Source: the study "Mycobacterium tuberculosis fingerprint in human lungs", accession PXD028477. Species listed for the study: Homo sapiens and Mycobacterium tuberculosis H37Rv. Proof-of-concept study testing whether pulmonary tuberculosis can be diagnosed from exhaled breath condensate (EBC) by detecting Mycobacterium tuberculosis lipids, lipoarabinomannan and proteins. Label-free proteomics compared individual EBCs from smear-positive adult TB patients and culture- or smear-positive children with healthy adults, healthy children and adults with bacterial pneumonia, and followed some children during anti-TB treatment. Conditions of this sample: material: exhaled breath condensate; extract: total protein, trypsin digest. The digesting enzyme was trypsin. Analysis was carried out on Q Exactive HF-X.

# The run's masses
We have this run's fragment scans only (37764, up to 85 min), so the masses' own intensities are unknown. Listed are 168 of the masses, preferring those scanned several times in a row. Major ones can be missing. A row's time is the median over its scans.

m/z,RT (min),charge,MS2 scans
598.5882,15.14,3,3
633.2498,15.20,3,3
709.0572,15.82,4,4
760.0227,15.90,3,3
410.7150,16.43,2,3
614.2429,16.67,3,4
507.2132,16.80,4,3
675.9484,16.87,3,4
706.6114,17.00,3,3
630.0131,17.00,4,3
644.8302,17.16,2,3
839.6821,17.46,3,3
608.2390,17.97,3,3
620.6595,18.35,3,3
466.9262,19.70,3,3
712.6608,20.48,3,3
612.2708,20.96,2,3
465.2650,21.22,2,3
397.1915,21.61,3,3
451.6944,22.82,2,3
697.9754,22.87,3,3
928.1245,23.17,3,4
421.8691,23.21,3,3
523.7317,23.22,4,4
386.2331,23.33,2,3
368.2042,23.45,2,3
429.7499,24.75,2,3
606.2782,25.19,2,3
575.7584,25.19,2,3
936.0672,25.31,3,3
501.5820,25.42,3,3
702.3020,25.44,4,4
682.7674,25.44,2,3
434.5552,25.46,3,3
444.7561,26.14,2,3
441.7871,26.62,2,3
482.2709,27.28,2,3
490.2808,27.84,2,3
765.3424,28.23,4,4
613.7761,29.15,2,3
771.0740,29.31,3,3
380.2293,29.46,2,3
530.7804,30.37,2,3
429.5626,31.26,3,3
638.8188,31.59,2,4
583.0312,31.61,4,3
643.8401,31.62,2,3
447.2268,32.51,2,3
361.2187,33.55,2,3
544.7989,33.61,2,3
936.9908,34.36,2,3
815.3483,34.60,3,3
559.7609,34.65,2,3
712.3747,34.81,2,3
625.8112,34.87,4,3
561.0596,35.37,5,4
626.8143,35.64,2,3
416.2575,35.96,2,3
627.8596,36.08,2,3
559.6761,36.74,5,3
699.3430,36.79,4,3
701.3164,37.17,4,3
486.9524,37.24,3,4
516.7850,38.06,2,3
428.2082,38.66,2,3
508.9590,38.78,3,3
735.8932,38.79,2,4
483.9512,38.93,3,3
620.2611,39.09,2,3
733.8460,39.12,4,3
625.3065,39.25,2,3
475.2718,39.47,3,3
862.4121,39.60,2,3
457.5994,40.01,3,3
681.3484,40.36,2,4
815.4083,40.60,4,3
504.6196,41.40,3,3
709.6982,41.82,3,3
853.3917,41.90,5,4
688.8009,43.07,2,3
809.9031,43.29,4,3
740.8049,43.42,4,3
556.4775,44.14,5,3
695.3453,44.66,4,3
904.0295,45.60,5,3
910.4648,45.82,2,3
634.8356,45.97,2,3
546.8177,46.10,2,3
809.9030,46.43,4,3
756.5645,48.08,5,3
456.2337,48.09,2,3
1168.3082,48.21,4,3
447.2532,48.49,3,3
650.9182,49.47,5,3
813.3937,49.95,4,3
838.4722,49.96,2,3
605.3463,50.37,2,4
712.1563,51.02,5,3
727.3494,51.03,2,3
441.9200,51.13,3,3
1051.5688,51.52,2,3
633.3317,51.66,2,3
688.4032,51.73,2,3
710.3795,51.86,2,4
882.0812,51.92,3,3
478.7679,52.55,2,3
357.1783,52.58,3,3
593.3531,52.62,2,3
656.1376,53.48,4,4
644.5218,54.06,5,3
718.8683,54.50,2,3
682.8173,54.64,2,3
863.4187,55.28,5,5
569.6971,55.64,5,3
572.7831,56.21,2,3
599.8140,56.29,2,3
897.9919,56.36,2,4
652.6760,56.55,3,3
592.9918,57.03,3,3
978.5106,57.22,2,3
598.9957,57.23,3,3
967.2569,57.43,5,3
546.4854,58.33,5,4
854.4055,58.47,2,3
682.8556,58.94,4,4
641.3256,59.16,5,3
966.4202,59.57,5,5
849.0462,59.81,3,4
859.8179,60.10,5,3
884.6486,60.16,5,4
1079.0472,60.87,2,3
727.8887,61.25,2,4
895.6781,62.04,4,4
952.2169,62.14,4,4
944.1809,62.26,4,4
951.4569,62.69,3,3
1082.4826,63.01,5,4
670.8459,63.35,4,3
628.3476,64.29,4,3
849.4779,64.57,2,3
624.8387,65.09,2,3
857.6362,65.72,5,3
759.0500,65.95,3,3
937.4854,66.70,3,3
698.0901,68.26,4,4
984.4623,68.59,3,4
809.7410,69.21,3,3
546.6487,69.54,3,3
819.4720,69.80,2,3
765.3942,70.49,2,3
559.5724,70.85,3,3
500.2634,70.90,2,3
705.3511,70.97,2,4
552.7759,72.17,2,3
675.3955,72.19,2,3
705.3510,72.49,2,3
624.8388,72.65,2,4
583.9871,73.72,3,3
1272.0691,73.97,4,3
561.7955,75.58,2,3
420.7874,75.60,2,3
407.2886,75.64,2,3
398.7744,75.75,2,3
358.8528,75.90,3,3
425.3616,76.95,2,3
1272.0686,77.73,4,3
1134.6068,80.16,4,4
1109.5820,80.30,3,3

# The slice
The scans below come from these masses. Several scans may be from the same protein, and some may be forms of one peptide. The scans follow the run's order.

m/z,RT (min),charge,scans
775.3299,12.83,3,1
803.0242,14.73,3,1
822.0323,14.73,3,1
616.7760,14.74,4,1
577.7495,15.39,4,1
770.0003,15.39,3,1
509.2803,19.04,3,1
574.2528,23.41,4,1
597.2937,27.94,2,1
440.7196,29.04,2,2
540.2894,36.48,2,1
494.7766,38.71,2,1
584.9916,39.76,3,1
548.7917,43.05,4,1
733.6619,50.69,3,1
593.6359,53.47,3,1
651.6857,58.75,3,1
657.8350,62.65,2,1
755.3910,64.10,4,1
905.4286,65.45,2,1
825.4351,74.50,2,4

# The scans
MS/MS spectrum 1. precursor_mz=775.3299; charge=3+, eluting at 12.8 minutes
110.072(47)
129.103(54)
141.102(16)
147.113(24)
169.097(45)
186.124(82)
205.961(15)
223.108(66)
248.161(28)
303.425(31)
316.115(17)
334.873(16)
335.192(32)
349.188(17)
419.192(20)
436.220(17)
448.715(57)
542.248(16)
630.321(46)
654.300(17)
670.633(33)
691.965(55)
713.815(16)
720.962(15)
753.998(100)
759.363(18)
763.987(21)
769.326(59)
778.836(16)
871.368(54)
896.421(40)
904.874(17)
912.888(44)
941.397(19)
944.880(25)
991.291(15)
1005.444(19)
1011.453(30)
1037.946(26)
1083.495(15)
Interpreted peaks: 147.113 y1 +K; 248.161 y2 +T; 335.192 y3 +S; 630.321 y6 +GTH; 759.363 y7 +E; 896.421 y8 +H; 448.715 y8 2+; 1011.453 y9 +D; 713.815 y14 2+; 871.368 y17 2+ +ADE; 944.880 y18 2+ +M[Oxidation]; 691.965 y19 3+ +K[Carbamidomethyl]; 436.220 b3 +SYK[Carbamidomethyl]; 769.326 b6 +M[Oxidation]AD; 129.103 y1-H2O; 912.888 y18-CH4SO 2+; 419.192 b3-NH3; 223.108 a2; 753.998 precursor-CH4SO 3+; 316.115 internal-ADE; 349.188 internal-YK[Carbamidomethyl]; 110.072 H immonium
Match: SYK[Carbamidomethyl]M[Oxidation]ADEAGSEADHEGTHSTK
Confidence: 45%
Other possibilities: [Carbamidomethyl]-SYKM[Oxidation]ADEAGSEADHEGTHSTK [30%]; another sequence or form [25%]
Positional isomers that this scan does not fully resolve.
Protein: Fibrinogen alpha chain (FGA, P02671), if the peptide is right

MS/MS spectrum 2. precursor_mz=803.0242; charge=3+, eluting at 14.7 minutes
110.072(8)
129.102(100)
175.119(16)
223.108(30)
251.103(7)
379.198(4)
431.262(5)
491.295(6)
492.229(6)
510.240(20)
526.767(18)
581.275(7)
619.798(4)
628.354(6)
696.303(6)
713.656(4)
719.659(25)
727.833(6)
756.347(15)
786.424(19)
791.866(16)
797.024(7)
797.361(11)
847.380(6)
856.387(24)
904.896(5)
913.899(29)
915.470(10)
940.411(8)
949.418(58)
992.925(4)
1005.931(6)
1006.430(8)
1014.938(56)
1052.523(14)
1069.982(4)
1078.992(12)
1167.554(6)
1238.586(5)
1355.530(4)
Interpreted peaks: 175.119 y1 +R; 491.295 y4 +STK; 628.354 y5 +H; 786.424 y7 +GT; 915.470 y8 +E; 1052.523 y9 +H; 526.767 y9 2+; 1167.554 y10 +D; 1238.586 y11 +A; 619.798 y11 2+; 727.833 y13 2+ +SE; 756.347 y14 2+ +G; 791.866 y15 2+ +A; 856.387 y16 2+ +E; 913.899 y17 2+ +D; 949.418 y18 2+ +A; 1014.938 y19 2+ +M; 1078.992 y20 2+ +K; 719.659 y20 3+; 251.103 b2 +SY; 379.198 b3 +K; 510.240 b4 +M; 581.275 b5 +A; 696.303 b6 +D; 847.380 y16-H2O 2+; 904.896 y17-H2O 2+; 940.411 y18-H2O 2+; 1005.931 y19-H2O 2+; 1006.430 y19-NH3 2+; 1069.982 y20-H2O 2+; 492.229 b4-H2O; 223.108 a2; 797.024 precursor-H2O 3+; 110.072 H immonium; 797.361 precursor-H2O 3+ isotope
Match: SYKMADEAGSEADHEGTHSTKR
Confidence: 99%
Other possibilities: -
Protein: Fibrinogen alpha chain (FGA, P02671)

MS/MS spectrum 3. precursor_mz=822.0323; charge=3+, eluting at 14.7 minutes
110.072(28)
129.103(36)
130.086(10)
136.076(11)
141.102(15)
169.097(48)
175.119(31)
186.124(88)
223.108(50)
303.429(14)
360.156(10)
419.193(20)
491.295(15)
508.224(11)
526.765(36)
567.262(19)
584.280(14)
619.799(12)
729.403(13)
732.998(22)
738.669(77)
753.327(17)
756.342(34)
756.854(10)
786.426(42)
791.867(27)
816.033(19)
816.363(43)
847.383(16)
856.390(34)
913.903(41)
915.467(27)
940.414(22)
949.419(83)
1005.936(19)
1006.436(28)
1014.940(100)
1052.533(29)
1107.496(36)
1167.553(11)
Relative to scan 2, the neutral mass is about 57.02 Da heavier. Recurring here: scan 2's y10, y11 2+, y14 2+, y15 2+, y16 2+, y17 2+, y18 2+ and y19 2+. Moved by the same mass, divided by the ion's charge: that scan's b4 to 567.262, b6 to 753.327, y20 2+ to 1107.496, y20 3+ to 738.669.
Interpreted peaks: 175.119 y1 +R; 491.295 y4 +STK; 729.403 y6 +TH; 786.426 y7 +G; 915.467 y8 +E; 1052.533 y9 +H; 526.765 y9 2+; 1167.553 y10 +D; 584.280 y10 2+; 619.799 y11 2+ +A; 756.342 y14 2+ +GSE; 791.867 y15 2+ +A; 856.390 y16 2+ +E; 913.903 y17 2+ +D; 949.419 y18 2+ +A; 1014.940 y19 2+ +M; 1107.496 y20 2+ +K[Carbamidomethyl]; 738.669 y20 3+; 567.262 b4; 753.327 b6 +AD; 847.383 y16-H2O 2+; 940.414 y18-H2O 2+; 1005.936 y19-H2O 2+; 1006.436 y19-NH3 2+; 419.193 b3-NH3; 223.108 a2; 816.033 precursor-H2O 3+; 816.363 precursor-NH3 3+; 110.072 H immonium; 136.076 Y immonium
Match: SYK[Carbamidomethyl]MADEAGSEADHEGTHSTKR
Confidence: 70%
Other possibilities: another sequence or form [30%]
Protein: Fibrinogen alpha chain (FGA, P02671), if the peptide is right

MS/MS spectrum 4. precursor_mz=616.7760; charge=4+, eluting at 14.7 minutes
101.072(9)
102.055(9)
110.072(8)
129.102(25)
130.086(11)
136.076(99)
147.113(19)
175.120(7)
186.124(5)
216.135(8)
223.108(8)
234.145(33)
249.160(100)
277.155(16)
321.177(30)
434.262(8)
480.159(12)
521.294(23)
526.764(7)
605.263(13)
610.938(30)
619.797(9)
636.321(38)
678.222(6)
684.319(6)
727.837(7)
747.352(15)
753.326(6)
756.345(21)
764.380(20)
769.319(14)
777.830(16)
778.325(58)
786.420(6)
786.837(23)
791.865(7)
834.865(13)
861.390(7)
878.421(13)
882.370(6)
Interpreted peaks: 175.120 y1 +R; 786.420 y7; 526.764 y9 2+ +HE; 619.797 y11 2+ +AD; 684.319 y12 2+ +E; 727.837 y13 2+ +S; 756.345 y14 2+ +G; 791.865 y15 2+ +A; 753.326 b6; 882.370 b7 +E; 747.352 y14-H2O 2+; 223.108 a2; 102.055 E immonium; 110.072 H immonium; 136.076 Y immonium
Match: SYK[Carbamidomethyl]MADEAGSEADHEGTHSTKR
Confidence: 30%
Other possibilities: [Carbamidomethyl]-SYKMADEAGSEADHEGTHSTKR [5%]; another sequence or form [65%]
Positional isomers that this scan does not fully resolve.
Protein: Fibrinogen alpha chain (FGA, P02671), if the peptide is right

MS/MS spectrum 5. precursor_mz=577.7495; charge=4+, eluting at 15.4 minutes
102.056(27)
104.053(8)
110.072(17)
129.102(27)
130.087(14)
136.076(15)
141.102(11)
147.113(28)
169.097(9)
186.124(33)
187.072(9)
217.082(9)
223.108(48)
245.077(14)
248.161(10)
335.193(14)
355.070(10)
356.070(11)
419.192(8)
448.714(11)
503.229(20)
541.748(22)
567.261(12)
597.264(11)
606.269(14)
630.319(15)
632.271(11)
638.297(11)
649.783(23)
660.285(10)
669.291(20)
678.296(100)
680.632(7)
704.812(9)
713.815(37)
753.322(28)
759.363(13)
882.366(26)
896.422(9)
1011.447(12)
Interpreted peaks: 147.113 y1 +K; 248.161 y2 +T; 335.193 y3 +S; 630.319 y6 +GTH; 759.363 y7 +E; 896.422 y8 +H; 448.714 y8 2+; 1011.447 y9 +D; 541.748 y10 2+ +A; 606.269 y11 2+ +E; 649.783 y12 2+ +S; 678.296 y13 2+ +G; 713.815 y14 2+ +A; 567.261 b4; 638.297 b5 +A; 753.322 b6 +D; 882.366 b7 +E; 129.102 y1-H2O; 130.087 y1-NH3; 597.264 y11-H2O 2+; 669.291 y13-H2O 2+; 704.812 y14-H2O 2+; 419.192 b3-NH3; 223.108 a2; 187.072 internal-AD; 217.082 internal-SE; 245.077 internal-DE; 503.229 internal-K[Carbamidomethyl]MAD; 102.056 E immonium; 104.053 M immonium; 110.072 H immonium; 136.076 Y immonium
Match: SYK[Carbamidomethyl]MADEAGSEADHEGTHSTK
Confidence: 50%
Other possibilities: [Carbamidomethyl]-SYKMADEAGSEADHEGTHSTK [25%]; another sequence or form [25%]
Positional isomers that this scan does not fully resolve.
Protein: Fibrinogen alpha chain (FGA, P02671), if the peptide is right

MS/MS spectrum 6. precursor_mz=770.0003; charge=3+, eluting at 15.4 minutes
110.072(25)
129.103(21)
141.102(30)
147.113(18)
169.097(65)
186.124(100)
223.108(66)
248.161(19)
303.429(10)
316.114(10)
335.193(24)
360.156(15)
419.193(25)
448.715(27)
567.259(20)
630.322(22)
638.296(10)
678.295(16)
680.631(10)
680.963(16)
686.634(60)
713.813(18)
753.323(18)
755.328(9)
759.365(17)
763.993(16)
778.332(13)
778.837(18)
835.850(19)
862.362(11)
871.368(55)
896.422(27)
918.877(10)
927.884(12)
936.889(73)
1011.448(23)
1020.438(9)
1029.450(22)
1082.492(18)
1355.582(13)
Compared with scan 2, the neutral mass is about 99.07 Da lighter. Shifted by that mass, divided by the ion's charge: scan 2's y13 2+ to 678.295, y20 2+ to 1029.450 (y19 2+ here), y20 3+ to 686.634 (y19 3+ here).
Interpreted peaks: 147.113 y1 +K; 248.161 y2 +T; 335.193 y3 +S; 630.322 y6 +GTH; 759.365 y7 +E; 896.422 y8 +H; 448.715 y8 2+; 1011.448 y9 +D; 1082.492 y10 +A; 1355.582 y13 +GSE; 678.295 y13 2+; 713.813 y14 2+ +A; 778.332 y15 2+ +E; 835.850 y16 2+ +D; 871.368 y17 2+ +A; 936.889 y18 2+ +M; 1029.450 y19 2+ +K[Carbamidomethyl]; 686.634 y19 3+; 567.259 b4; 638.296 b5 +A; 753.323 b6 +D; 918.877 b17 2+; 129.103 y1-H2O; 862.362 y17-H2O 2+; 927.884 y18-H2O 2+; 1020.438 y19-H2O 2+; 419.193 b3-NH3; 223.108 a2; 763.993 precursor-H2O 3+; 316.114 internal-ADE; 110.072 H immonium; 778.837 y15 2+ isotope
Match: SYK[Carbamidomethyl]MADEAGSEADHEGTHSTK
Confidence: 80%
Other possibilities: [Carbamidomethyl]-SYKMADEAGSEADHEGTHSTK [5%]
Positional isomers that this scan does not fully resolve.
Protein: Fibrinogen alpha chain (FGA, P02671)

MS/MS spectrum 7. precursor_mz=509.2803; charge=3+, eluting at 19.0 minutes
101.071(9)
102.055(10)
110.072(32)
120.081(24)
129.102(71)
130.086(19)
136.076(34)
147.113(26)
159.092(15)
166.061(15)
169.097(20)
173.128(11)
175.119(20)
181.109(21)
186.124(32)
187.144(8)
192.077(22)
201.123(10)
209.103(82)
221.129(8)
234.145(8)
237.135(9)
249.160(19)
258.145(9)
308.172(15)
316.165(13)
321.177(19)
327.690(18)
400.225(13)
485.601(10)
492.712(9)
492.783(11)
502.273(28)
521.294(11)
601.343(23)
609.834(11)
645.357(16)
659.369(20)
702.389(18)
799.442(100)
Interpreted peaks: 175.119 y1 +R; 502.273 y4 +AQQ; 601.343 y5 +V; 702.389 y6 +T; 799.442 y7 +P; 400.225 y7 2+; 492.783 y8 2+ +K[Carbamidomethyl]; 609.834 y10 2+ +SF; 659.369 y11 2+ +V; 485.601 y12 3+ +H; 209.103 b2 +AH; 308.172 b3 +V; 181.109 a2; 173.128 internal-TV-CO; 201.123 internal-TV; 237.135 internal-HV; 101.071 Q immonium; 110.072 H immonium; 120.081 F immonium
Match: AHVSFK[Carbamidomethyl]PTVAQQR
Confidence: 90%
Other possibilities: -
Protein: Inter-alpha-trypsin inhibitor heavy chain H2 (ITIH2, P19823)

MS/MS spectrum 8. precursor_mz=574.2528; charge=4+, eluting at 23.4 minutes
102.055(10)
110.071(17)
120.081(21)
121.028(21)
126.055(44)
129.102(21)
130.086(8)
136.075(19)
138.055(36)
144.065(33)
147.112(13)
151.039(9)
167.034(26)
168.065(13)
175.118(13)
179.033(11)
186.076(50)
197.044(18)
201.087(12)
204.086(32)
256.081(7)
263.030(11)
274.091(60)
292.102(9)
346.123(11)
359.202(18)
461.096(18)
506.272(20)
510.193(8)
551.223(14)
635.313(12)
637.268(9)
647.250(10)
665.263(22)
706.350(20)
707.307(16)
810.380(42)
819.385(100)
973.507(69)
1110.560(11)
Interpreted peaks: 175.118 y1 +R; 359.202 y3 +PS; 506.272 y4 +F; 635.313 y5 +E; 706.350 y6 +A; 973.507 y9 +PGI; 1110.560 y10 +H; 665.263 b6; 510.193 b5-H2O; 647.250 b6-H2O; 102.055 a1; 637.268 a6; 138.055 HexNAc fragment oxonium; 144.065 HexNAc fragment oxonium; 168.065 HexNAc-2H2O oxonium; 186.076 HexNAc-H2O oxonium; 204.086 HexNAc oxonium; 274.091 NeuAc-H2O oxonium; 292.102 NeuAc oxonium; 819.385 Y0 2+; 201.087 internal-AE; 110.071 H immonium; 120.081 F immonium
Match: ESSSHHPGIAEFPSR and O-linked sugar of composition HexNAc1Hex1NeuAc1 (+656.228 Da), position not fixed by the fragments
Confidence: 90%
Other possibilities: -
Protein: Fibrinogen alpha chain (FGA, P02671)

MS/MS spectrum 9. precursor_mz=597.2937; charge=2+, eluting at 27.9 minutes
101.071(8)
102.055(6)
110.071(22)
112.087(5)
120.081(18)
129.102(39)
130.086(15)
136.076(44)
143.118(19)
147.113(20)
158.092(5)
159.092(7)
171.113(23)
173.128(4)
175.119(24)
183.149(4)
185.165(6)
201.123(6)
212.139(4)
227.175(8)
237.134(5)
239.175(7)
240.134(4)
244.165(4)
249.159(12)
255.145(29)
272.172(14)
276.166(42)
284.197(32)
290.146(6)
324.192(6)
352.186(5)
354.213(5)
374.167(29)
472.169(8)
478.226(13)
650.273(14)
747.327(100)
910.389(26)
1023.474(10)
Interpreted peaks: 175.119 y1 +R; 276.166 y2 +T; 478.226 y4 +SD; 650.273 y6 +GD; 747.327 y7 +P; 374.167 y7 2+; 910.389 y8 +Y; 1023.474 y9 +I; 171.113 b2 +GI; 284.197 b3 +I; 158.092 y1-NH3; 143.118 a2; 227.175 internal-II; 472.169 internal-PGDSD; 112.087 R-NH3 immonium; 136.076 Y immonium
Match: GIIYPGDSDTR
Confidence: 99%
Other possibilities: -
Protein: Immunoglobulin heavy variable 5-51 (IGHV5-51, A0A0C4DH38)

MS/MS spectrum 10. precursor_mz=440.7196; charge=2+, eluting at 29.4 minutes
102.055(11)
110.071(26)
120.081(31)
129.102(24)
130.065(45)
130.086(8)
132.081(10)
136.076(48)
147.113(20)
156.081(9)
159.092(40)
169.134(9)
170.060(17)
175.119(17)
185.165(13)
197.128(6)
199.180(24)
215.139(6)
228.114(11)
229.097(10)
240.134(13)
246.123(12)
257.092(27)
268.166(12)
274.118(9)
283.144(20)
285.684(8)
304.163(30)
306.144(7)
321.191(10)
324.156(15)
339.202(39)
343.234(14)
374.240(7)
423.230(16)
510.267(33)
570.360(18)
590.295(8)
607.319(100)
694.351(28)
Interpreted peaks: 175.119 y1 +R; 423.230 y3 +TF; 510.267 y4 +S; 607.319 y5 +P; 304.163 y5 2+; 694.351 y6 +S; 274.118 b2 +WS; 590.295 y5-NH3; 246.123 a2; 120.081 F immonium; 159.092 W immonium
Match: WSPSTFR
Confidence: 99%
Other possibilities: -
Protein: Apolipoprotein C-IV (APOC4, P55056)

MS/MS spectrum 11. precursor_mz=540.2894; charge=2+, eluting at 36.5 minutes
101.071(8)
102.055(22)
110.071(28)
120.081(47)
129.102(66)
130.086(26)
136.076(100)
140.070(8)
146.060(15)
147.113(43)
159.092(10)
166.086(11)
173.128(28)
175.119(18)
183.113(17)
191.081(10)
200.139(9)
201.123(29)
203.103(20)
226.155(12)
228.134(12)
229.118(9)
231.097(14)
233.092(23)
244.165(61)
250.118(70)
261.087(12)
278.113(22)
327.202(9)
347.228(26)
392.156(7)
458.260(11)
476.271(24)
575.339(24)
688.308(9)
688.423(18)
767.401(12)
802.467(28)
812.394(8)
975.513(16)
Interpreted peaks: 147.113 y1 +K; 347.228 y3 +SL; 476.271 y4 +E; 575.339 y5 +V; 688.423 y6 +L; 802.467 y7 +N; 278.113 b2 +NY; 392.156 b3 +N; 129.102 y1-H2O; 130.086 y1-NH3; 458.260 y4-H2O; 261.087 b2-NH3; 250.118 a2; 173.128 internal-SL-CO; 183.113 internal-SL-H2O; 200.139 internal-NL-CO; 201.123 internal-SL; 228.134 internal-NL; 229.118 internal-VE; 327.202 internal-NLV; 102.055 E immonium; 136.076 Y immonium
Match: NYNLVESLK
Confidence: 99%
Other possibilities: -
Protein: Heparin cofactor 2 (SERPIND1, P05546)

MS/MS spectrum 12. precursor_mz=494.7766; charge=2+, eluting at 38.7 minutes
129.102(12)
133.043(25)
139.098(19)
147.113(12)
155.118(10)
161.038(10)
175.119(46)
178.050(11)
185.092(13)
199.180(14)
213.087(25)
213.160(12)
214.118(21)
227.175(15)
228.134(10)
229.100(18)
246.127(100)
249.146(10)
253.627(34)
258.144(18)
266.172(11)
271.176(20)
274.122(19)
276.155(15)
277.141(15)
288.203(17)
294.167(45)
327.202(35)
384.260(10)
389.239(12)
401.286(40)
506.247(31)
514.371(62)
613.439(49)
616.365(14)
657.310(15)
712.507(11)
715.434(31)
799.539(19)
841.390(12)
Interpreted peaks: 147.113 y1 +K; 276.155 y2 +E; 389.239 y3 +I; 616.365 y5 +NL; 715.434 y6 +V; 274.122 b2 +C[Carbamidomethyl]L; 129.102 y1-H2O; 258.144 y2-H2O; 133.043 a1; 246.127 a2; 327.202 internal-LVN
Match: C[Carbamidomethyl]LVNLIEK
Confidence: 99%
Other possibilities: -
Protein: Complement factor B (CFB, P00751)

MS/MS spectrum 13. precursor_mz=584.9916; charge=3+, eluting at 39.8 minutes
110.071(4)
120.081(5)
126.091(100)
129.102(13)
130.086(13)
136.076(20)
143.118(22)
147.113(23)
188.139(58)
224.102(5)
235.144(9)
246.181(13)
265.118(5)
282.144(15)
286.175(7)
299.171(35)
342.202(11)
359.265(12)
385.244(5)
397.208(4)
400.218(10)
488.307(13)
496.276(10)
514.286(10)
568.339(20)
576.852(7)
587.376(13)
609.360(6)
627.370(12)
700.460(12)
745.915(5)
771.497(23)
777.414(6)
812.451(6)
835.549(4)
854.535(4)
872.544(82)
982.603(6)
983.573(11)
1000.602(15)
Interpreted peaks: 147.113 y1 +K; 235.144 b4 2+; 342.202 b6 2+ +IT; 129.102 y1-H2O; 130.086 y1-NH3
Match: KPDKITANEDPPVISK as its M+1 isotope
Confidence: 55%
Other possibilities: another sequence or form [45%]
Protein: Centrosome-associated protein 350 (CEP350, Q5VT06), if the peptide is right

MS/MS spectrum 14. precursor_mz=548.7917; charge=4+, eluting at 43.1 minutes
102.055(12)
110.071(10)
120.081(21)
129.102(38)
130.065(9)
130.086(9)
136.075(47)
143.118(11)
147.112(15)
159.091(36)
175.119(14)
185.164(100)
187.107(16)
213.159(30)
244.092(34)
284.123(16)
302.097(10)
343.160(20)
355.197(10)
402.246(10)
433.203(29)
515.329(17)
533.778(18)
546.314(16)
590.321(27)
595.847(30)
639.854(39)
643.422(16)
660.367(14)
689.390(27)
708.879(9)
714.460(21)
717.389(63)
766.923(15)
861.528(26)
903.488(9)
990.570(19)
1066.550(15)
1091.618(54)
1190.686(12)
Interpreted peaks: 147.112 y1 +K; 689.390 y5; 903.488 y7 +DV; 1066.550 y8 +Y; 533.778 y8 2+; 590.321 y9 2+ +L; 639.854 y10 2+ +V; 129.102 y1-H2O; 130.086 y1-NH3; 284.123 b3-H2O; 102.055 a1; 302.097 internal-DGE; 343.160 internal-AVDG; 136.075 Y immonium
Match: ETAVDGELVVLYDVKREEK
Confidence: 90%
Other possibilities: -
Protein: Inter-alpha-trypsin inhibitor heavy chain H2 (ITIH2, P19823)

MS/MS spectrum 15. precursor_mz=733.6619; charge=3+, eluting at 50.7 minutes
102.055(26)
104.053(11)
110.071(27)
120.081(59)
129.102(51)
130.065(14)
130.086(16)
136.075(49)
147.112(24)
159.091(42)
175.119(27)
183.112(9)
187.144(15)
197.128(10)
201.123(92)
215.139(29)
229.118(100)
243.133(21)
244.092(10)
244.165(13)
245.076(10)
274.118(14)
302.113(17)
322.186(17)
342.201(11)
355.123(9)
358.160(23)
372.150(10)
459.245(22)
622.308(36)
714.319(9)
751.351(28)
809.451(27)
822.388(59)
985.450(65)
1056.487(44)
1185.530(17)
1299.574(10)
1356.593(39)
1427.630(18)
Interpreted peaks: 175.119 y1 +R; 322.186 y2 +F; 459.245 y3 +H; 622.308 y4 +Y; 751.351 y5 +E; 822.388 y6 +A; 985.450 y7 +Y; 1056.487 y8 +A; 1185.530 y9 +E; 1299.574 y10 +N; 1356.593 y11 +G; 1427.630 y12 +A; 714.319 y12 2+; 229.118 b2 +VE; 342.201 b3 +L; 201.123 a2; 215.139 internal-EL-CO; 243.133 internal-EL; 244.092 internal-NE; 245.076 internal-ED; 274.118 internal-DW-CO; 302.113 internal-DW; 358.160 internal-LED; 372.150 internal-AGNE; 102.055 E immonium; 110.071 H immonium; 120.081 F immonium; 136.075 Y immonium; 159.091 W immonium
Match: VELEDWAGNEAYAEYHFR
Confidence: 99%
Other possibilities: -
Protein: Fibrinogen alpha chain (FGA, P02671)

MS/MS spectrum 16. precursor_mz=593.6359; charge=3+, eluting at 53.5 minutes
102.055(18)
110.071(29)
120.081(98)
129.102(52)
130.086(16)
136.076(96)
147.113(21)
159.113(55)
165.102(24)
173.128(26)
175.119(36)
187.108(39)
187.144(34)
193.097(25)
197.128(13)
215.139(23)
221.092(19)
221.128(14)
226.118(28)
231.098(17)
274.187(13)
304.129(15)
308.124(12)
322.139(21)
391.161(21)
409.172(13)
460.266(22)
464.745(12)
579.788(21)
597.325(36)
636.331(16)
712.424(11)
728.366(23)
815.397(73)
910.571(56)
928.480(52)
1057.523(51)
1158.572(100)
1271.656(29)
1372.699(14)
Interpreted peaks: 175.119 y1 +R; 274.187 y2 +V; 460.266 y3 +W; 597.325 y4 +H; 728.366 y5 +M; 815.397 y6 +S; 928.480 y7 +L; 464.745 y7 2+; 1057.523 y8 +E; 1158.572 y9 +T; 579.788 y9 2+; 1271.656 y10 +L; 636.331 y10 2+; 1372.699 y11 +T; 187.108 b2 +VS; 226.118 b3-H2O; 159.113 a2; 187.144 internal-TL-CO; 193.097 internal-GY-CO; 197.128 internal-TL-H2O; 215.139 internal-TL; 221.092 internal-GY; 231.098 internal-TE; 304.129 internal-GYT-H2O; 308.124 internal-SGY; 322.139 internal-GYT; 409.172 internal-SGYT; 102.055 E immonium; 110.071 H immonium; 136.076 Y immonium
Match: VSGYTLTELSMHWVR
Confidence: 99%
Other possibilities: -
Protein: Immunoglobulin heavy variable 1-24 (IGHV1-24, A0A0C4DH33)

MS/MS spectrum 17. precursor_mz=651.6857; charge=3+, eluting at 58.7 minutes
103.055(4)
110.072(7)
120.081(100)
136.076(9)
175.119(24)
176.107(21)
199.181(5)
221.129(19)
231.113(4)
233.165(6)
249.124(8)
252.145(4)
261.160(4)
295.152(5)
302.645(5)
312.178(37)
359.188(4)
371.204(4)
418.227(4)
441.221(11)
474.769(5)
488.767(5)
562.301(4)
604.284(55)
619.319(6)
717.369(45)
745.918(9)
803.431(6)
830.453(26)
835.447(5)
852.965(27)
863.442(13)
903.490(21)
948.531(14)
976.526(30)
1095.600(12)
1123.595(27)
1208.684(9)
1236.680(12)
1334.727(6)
Interpreted peaks: 175.119 y1 +R; 312.178 y2 +H; 441.221 y3 +E; 604.284 y4 +Y; 302.645 y4 2+; 717.369 y5 +I; 359.188 y5 2+; 830.453 y6 +L; 1334.727 y10; 745.918 y11 2+ +R; 803.431 y12 2+ +D; 852.965 y13 2+ +V; 903.490 y14 2+ +T; 249.124 b2 +FT; 619.319 b5 +VDR; 863.442 b7 +PF; 976.526 b8 +L; 488.767 b8 2+; 1123.595 b9 +F; 562.301 b9 2+; 1236.680 b10 +L; 295.152 y2-NH3; 231.113 b2-H2O; 221.129 a2; 835.447 a7; 948.531 a8; 1095.600 a9; 1208.684 a10; 233.165 internal-FL-CO; 261.160 internal-FL; 371.204 internal-VDR; 110.072 H immonium; 120.081 F immonium; 136.076 Y immonium
Match: FTVDRPFLFLIYEHR
Confidence: 99%
Other possibilities: -
Protein: Heparin cofactor 2 (SERPIND1, P05546)

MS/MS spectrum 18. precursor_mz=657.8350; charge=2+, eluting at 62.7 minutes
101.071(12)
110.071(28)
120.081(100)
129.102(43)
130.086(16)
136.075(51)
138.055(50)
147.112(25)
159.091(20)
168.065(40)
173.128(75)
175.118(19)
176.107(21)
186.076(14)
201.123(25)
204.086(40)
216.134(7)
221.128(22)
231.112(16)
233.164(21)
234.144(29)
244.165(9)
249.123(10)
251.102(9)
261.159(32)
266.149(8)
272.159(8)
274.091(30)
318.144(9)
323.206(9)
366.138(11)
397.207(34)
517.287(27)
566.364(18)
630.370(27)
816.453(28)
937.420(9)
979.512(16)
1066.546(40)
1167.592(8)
Interpreted peaks: 175.118 y1 +R; 517.287 y4 +GWV; 630.370 y5 +I; 816.453 y6 +W; 979.512 y7 +Y; 1066.546 y8 +S; 1167.592 y9 +T; 249.123 b2 +FT; 231.112 b2-H2O; 318.144 b3-H2O; 221.128 a2; 120.081 F immonium; 136.075 Y immonium; 159.091 W immonium
Match: FTSYWIGWVR
Confidence: 99%
Other possibilities: -
Protein: Immunoglobulin heavy variable 5-51 (IGHV5-51, A0A0C4DH38)

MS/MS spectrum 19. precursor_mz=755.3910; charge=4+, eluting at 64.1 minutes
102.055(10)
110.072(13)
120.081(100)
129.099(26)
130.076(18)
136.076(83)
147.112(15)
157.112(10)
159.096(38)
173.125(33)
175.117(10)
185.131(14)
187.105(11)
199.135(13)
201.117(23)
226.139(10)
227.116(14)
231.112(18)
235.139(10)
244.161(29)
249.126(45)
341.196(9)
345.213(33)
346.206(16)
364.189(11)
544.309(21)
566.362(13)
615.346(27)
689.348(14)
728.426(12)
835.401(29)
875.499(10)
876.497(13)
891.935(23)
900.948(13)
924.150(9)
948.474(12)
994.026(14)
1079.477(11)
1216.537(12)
Relative to scan 17, the neutral mass is about 1065.50 Da heavier. Shared peaks include scan 17's b2 and y1. Moved by the same mass, divided by the ion's charge: scan 17's y4 2+ to 835.401 (y13 2+ here), y5 2+ to 891.935 (y14 2+ here).
Interpreted peaks: 175.117 y1 +R; 689.348 y11 2+; 835.401 y13 2+ +YE; 891.935 y14 2+ +I; 948.474 y15 2+ +L; 924.150 y22 3+; 249.126 b2 +FT; 231.112 b2-H2O; 102.055 E immonium; 110.072 H immonium; 120.081 F immonium; 136.076 Y immonium
Match: FTVDRPFLFLIYEHRTSC[Carbamidomethyl]LLFMGR
Confidence: 90%
Other possibilities: -
Protein: Heparin cofactor 2 (SERPIND1, P05546)

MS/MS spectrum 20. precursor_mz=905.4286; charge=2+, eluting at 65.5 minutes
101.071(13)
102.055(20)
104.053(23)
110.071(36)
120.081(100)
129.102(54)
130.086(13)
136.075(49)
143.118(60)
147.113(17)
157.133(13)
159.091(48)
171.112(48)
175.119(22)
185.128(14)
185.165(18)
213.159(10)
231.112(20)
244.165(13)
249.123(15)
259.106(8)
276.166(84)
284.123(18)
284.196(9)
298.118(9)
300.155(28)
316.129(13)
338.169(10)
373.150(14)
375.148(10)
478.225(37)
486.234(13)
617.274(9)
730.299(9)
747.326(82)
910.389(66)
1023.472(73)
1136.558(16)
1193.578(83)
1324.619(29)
Relative to scan 9, the neutral mass is about 616.27 Da heavier. Shared peaks include that scan's b2, y1, y2, y4, y7, y8 and y9.
Interpreted peaks: 175.119 y1 +R; 276.166 y2 +T; 478.225 y4 +SD; 747.326 y7 +PGD; 910.389 y8 +Y; 1023.472 y9 +I; 1136.558 y10 +I; 1193.578 y11 +G; 1324.619 y12 +M; 171.112 b2 +GL; 300.155 b3 +E; 486.234 b4 +W; 617.274 b5 +M; 730.299 y7-NH3; 143.118 a2; 284.196 internal-GII; 298.118 internal-EW-H2O; 316.129 internal-EW; 375.148 internal-WMG; 102.055 E immonium; 104.053 M immonium; 136.075 Y immonium; 159.091 W immonium
Match: GLEWMGIIYPGDSDTR
Confidence: 99%
Other possibilities: -
Protein: Immunoglobulin heavy variable 5-51 (IGHV5-51, A0A0C4DH38)

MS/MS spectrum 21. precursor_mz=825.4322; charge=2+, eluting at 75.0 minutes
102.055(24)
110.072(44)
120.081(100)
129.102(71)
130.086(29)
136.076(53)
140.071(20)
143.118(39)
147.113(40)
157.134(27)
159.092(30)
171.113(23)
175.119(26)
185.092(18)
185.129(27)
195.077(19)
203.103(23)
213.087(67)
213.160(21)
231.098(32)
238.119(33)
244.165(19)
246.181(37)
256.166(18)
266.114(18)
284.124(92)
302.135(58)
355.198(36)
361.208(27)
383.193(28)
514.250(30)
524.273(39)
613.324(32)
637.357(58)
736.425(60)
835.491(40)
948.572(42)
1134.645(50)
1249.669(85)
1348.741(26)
Against scan 14, this peptide measures about 542.29 Da lighter. Shared peaks include that scan's y1. Moved by the same mass: that scan's y7 to 361.208 (y3 here), y8 to 524.273 (y4 here).
Interpreted peaks: 147.113 y1 +K; 246.181 y2 +V; 361.208 y3 +D; 524.273 y4 +Y; 637.357 y5 +L; 736.425 y6 +V; 835.491 y7 +V; 948.572 y8 +L; 1134.645 y10 +GE; 1249.669 y11 +D; 1348.741 y12 +V; 231.098 b2 +ET; 302.135 b3 +A; 129.102 y1-H2O; 130.086 y1-NH3; 213.087 b2-H2O; 284.124 b3-H2O; 383.193 b4-H2O; 102.055 a1; 203.103 a2; 143.118 internal-AV-CO; 171.113 internal-AV; 213.160 internal-LV; 136.076 Y immonium
Match: ETAVDGELVVLYDVK
Confidence: 99%
Other possibilities: -
Protein: Inter-alpha-trypsin inhibitor heavy chain H2 (ITIH2, P19823)

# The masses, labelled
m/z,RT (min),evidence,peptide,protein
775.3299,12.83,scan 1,SYK[Carbamidomethyl]M[Oxidation]ADEAGSEADHEGTHSTK (only a guess),"FGA, if the peptide is right"
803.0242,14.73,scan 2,SYKMADEAGSEADHEGTHSTKR,FGA
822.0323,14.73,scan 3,SYK[Carbamidomethyl]MADEAGSEADHEGTHSTKR (uncertain),"FGA, if the peptide is right"
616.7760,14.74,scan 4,SYK[Carbamidomethyl]MADEAGSEADHEGTHSTKR (only a guess),"FGA, if the peptide is right"
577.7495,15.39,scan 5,SYK[Carbamidomethyl]MADEAGSEADHEGTHSTK (only a guess),"FGA, if the peptide is right"
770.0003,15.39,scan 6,SYK[Carbamidomethyl]MADEAGSEADHEGTHSTK (site uncertain),FGA
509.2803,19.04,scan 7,AHVSFK[Carbamidomethyl]PTVAQQR,ITIH2
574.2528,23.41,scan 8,ESSSHHPGIAEFPSR with O-linked sugar of composition HexNAc1Hex1NeuAc1 (+656.228 Da) (unlocalised),FGA
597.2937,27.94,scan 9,GIIYPGDSDTR,IGHV5-51
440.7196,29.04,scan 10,WSPSTFR,APOC4
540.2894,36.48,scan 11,NYNLVESLK,SERPIND1
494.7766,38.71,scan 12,C[Carbamidomethyl]LVNLIEK,CFB
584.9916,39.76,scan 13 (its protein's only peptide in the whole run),KPDKITANEDPPVISK as its M+1 isotope (uncertain),"CEP350, if the peptide is right (rests on one peptide)"
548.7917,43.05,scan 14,ETAVDGELVVLYDVKREEK,ITIH2
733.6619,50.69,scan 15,VELEDWAGNEAYAEYHFR,FGA
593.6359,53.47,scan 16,VSGYTLTELSMHWVR,IGHV1-24
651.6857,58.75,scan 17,FTVDRPFLFLIYEHR,SERPIND1
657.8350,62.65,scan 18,FTSYWIGWVR,IGHV5-51
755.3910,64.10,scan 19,FTVDRPFLFLIYEHRTSC[Carbamidomethyl]LLFMGR,SERPIND1
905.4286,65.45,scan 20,GLEWMGIIYPGDSDTR,IGHV5-51
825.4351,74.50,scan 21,ETAVDGELVVLYDVK,ITIH2

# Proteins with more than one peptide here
- Scans 2, 6, 8 and 15: 4 peptides of Fibrinogen alpha chain (FGA, P02671). These scans cover residues 559-573, 600-621 and 726-743 of its 866 residues. Scans 1, 3, 4 and 5 may belong here too.
- Scans 7, 14 and 21: 3 peptides of Inter-alpha-trypsin inhibitor heavy chain H2 (ITIH2, P19823). These scans cover residues 247-259 and 266-284 of its 946 residues.
- Scans 9, 18 and 20: 3 peptides of Immunoglobulin heavy variable 5-51 (IGHV5-51, A0A0C4DH38). These scans cover residues 48-57 and 63-78 of its 117 residues.
- Scans 11, 17 and 19: 3 peptides of Heparin cofactor 2 (SERPIND1, P05546). These scans cover residues 402-410 and 469-492 of its 499 residues.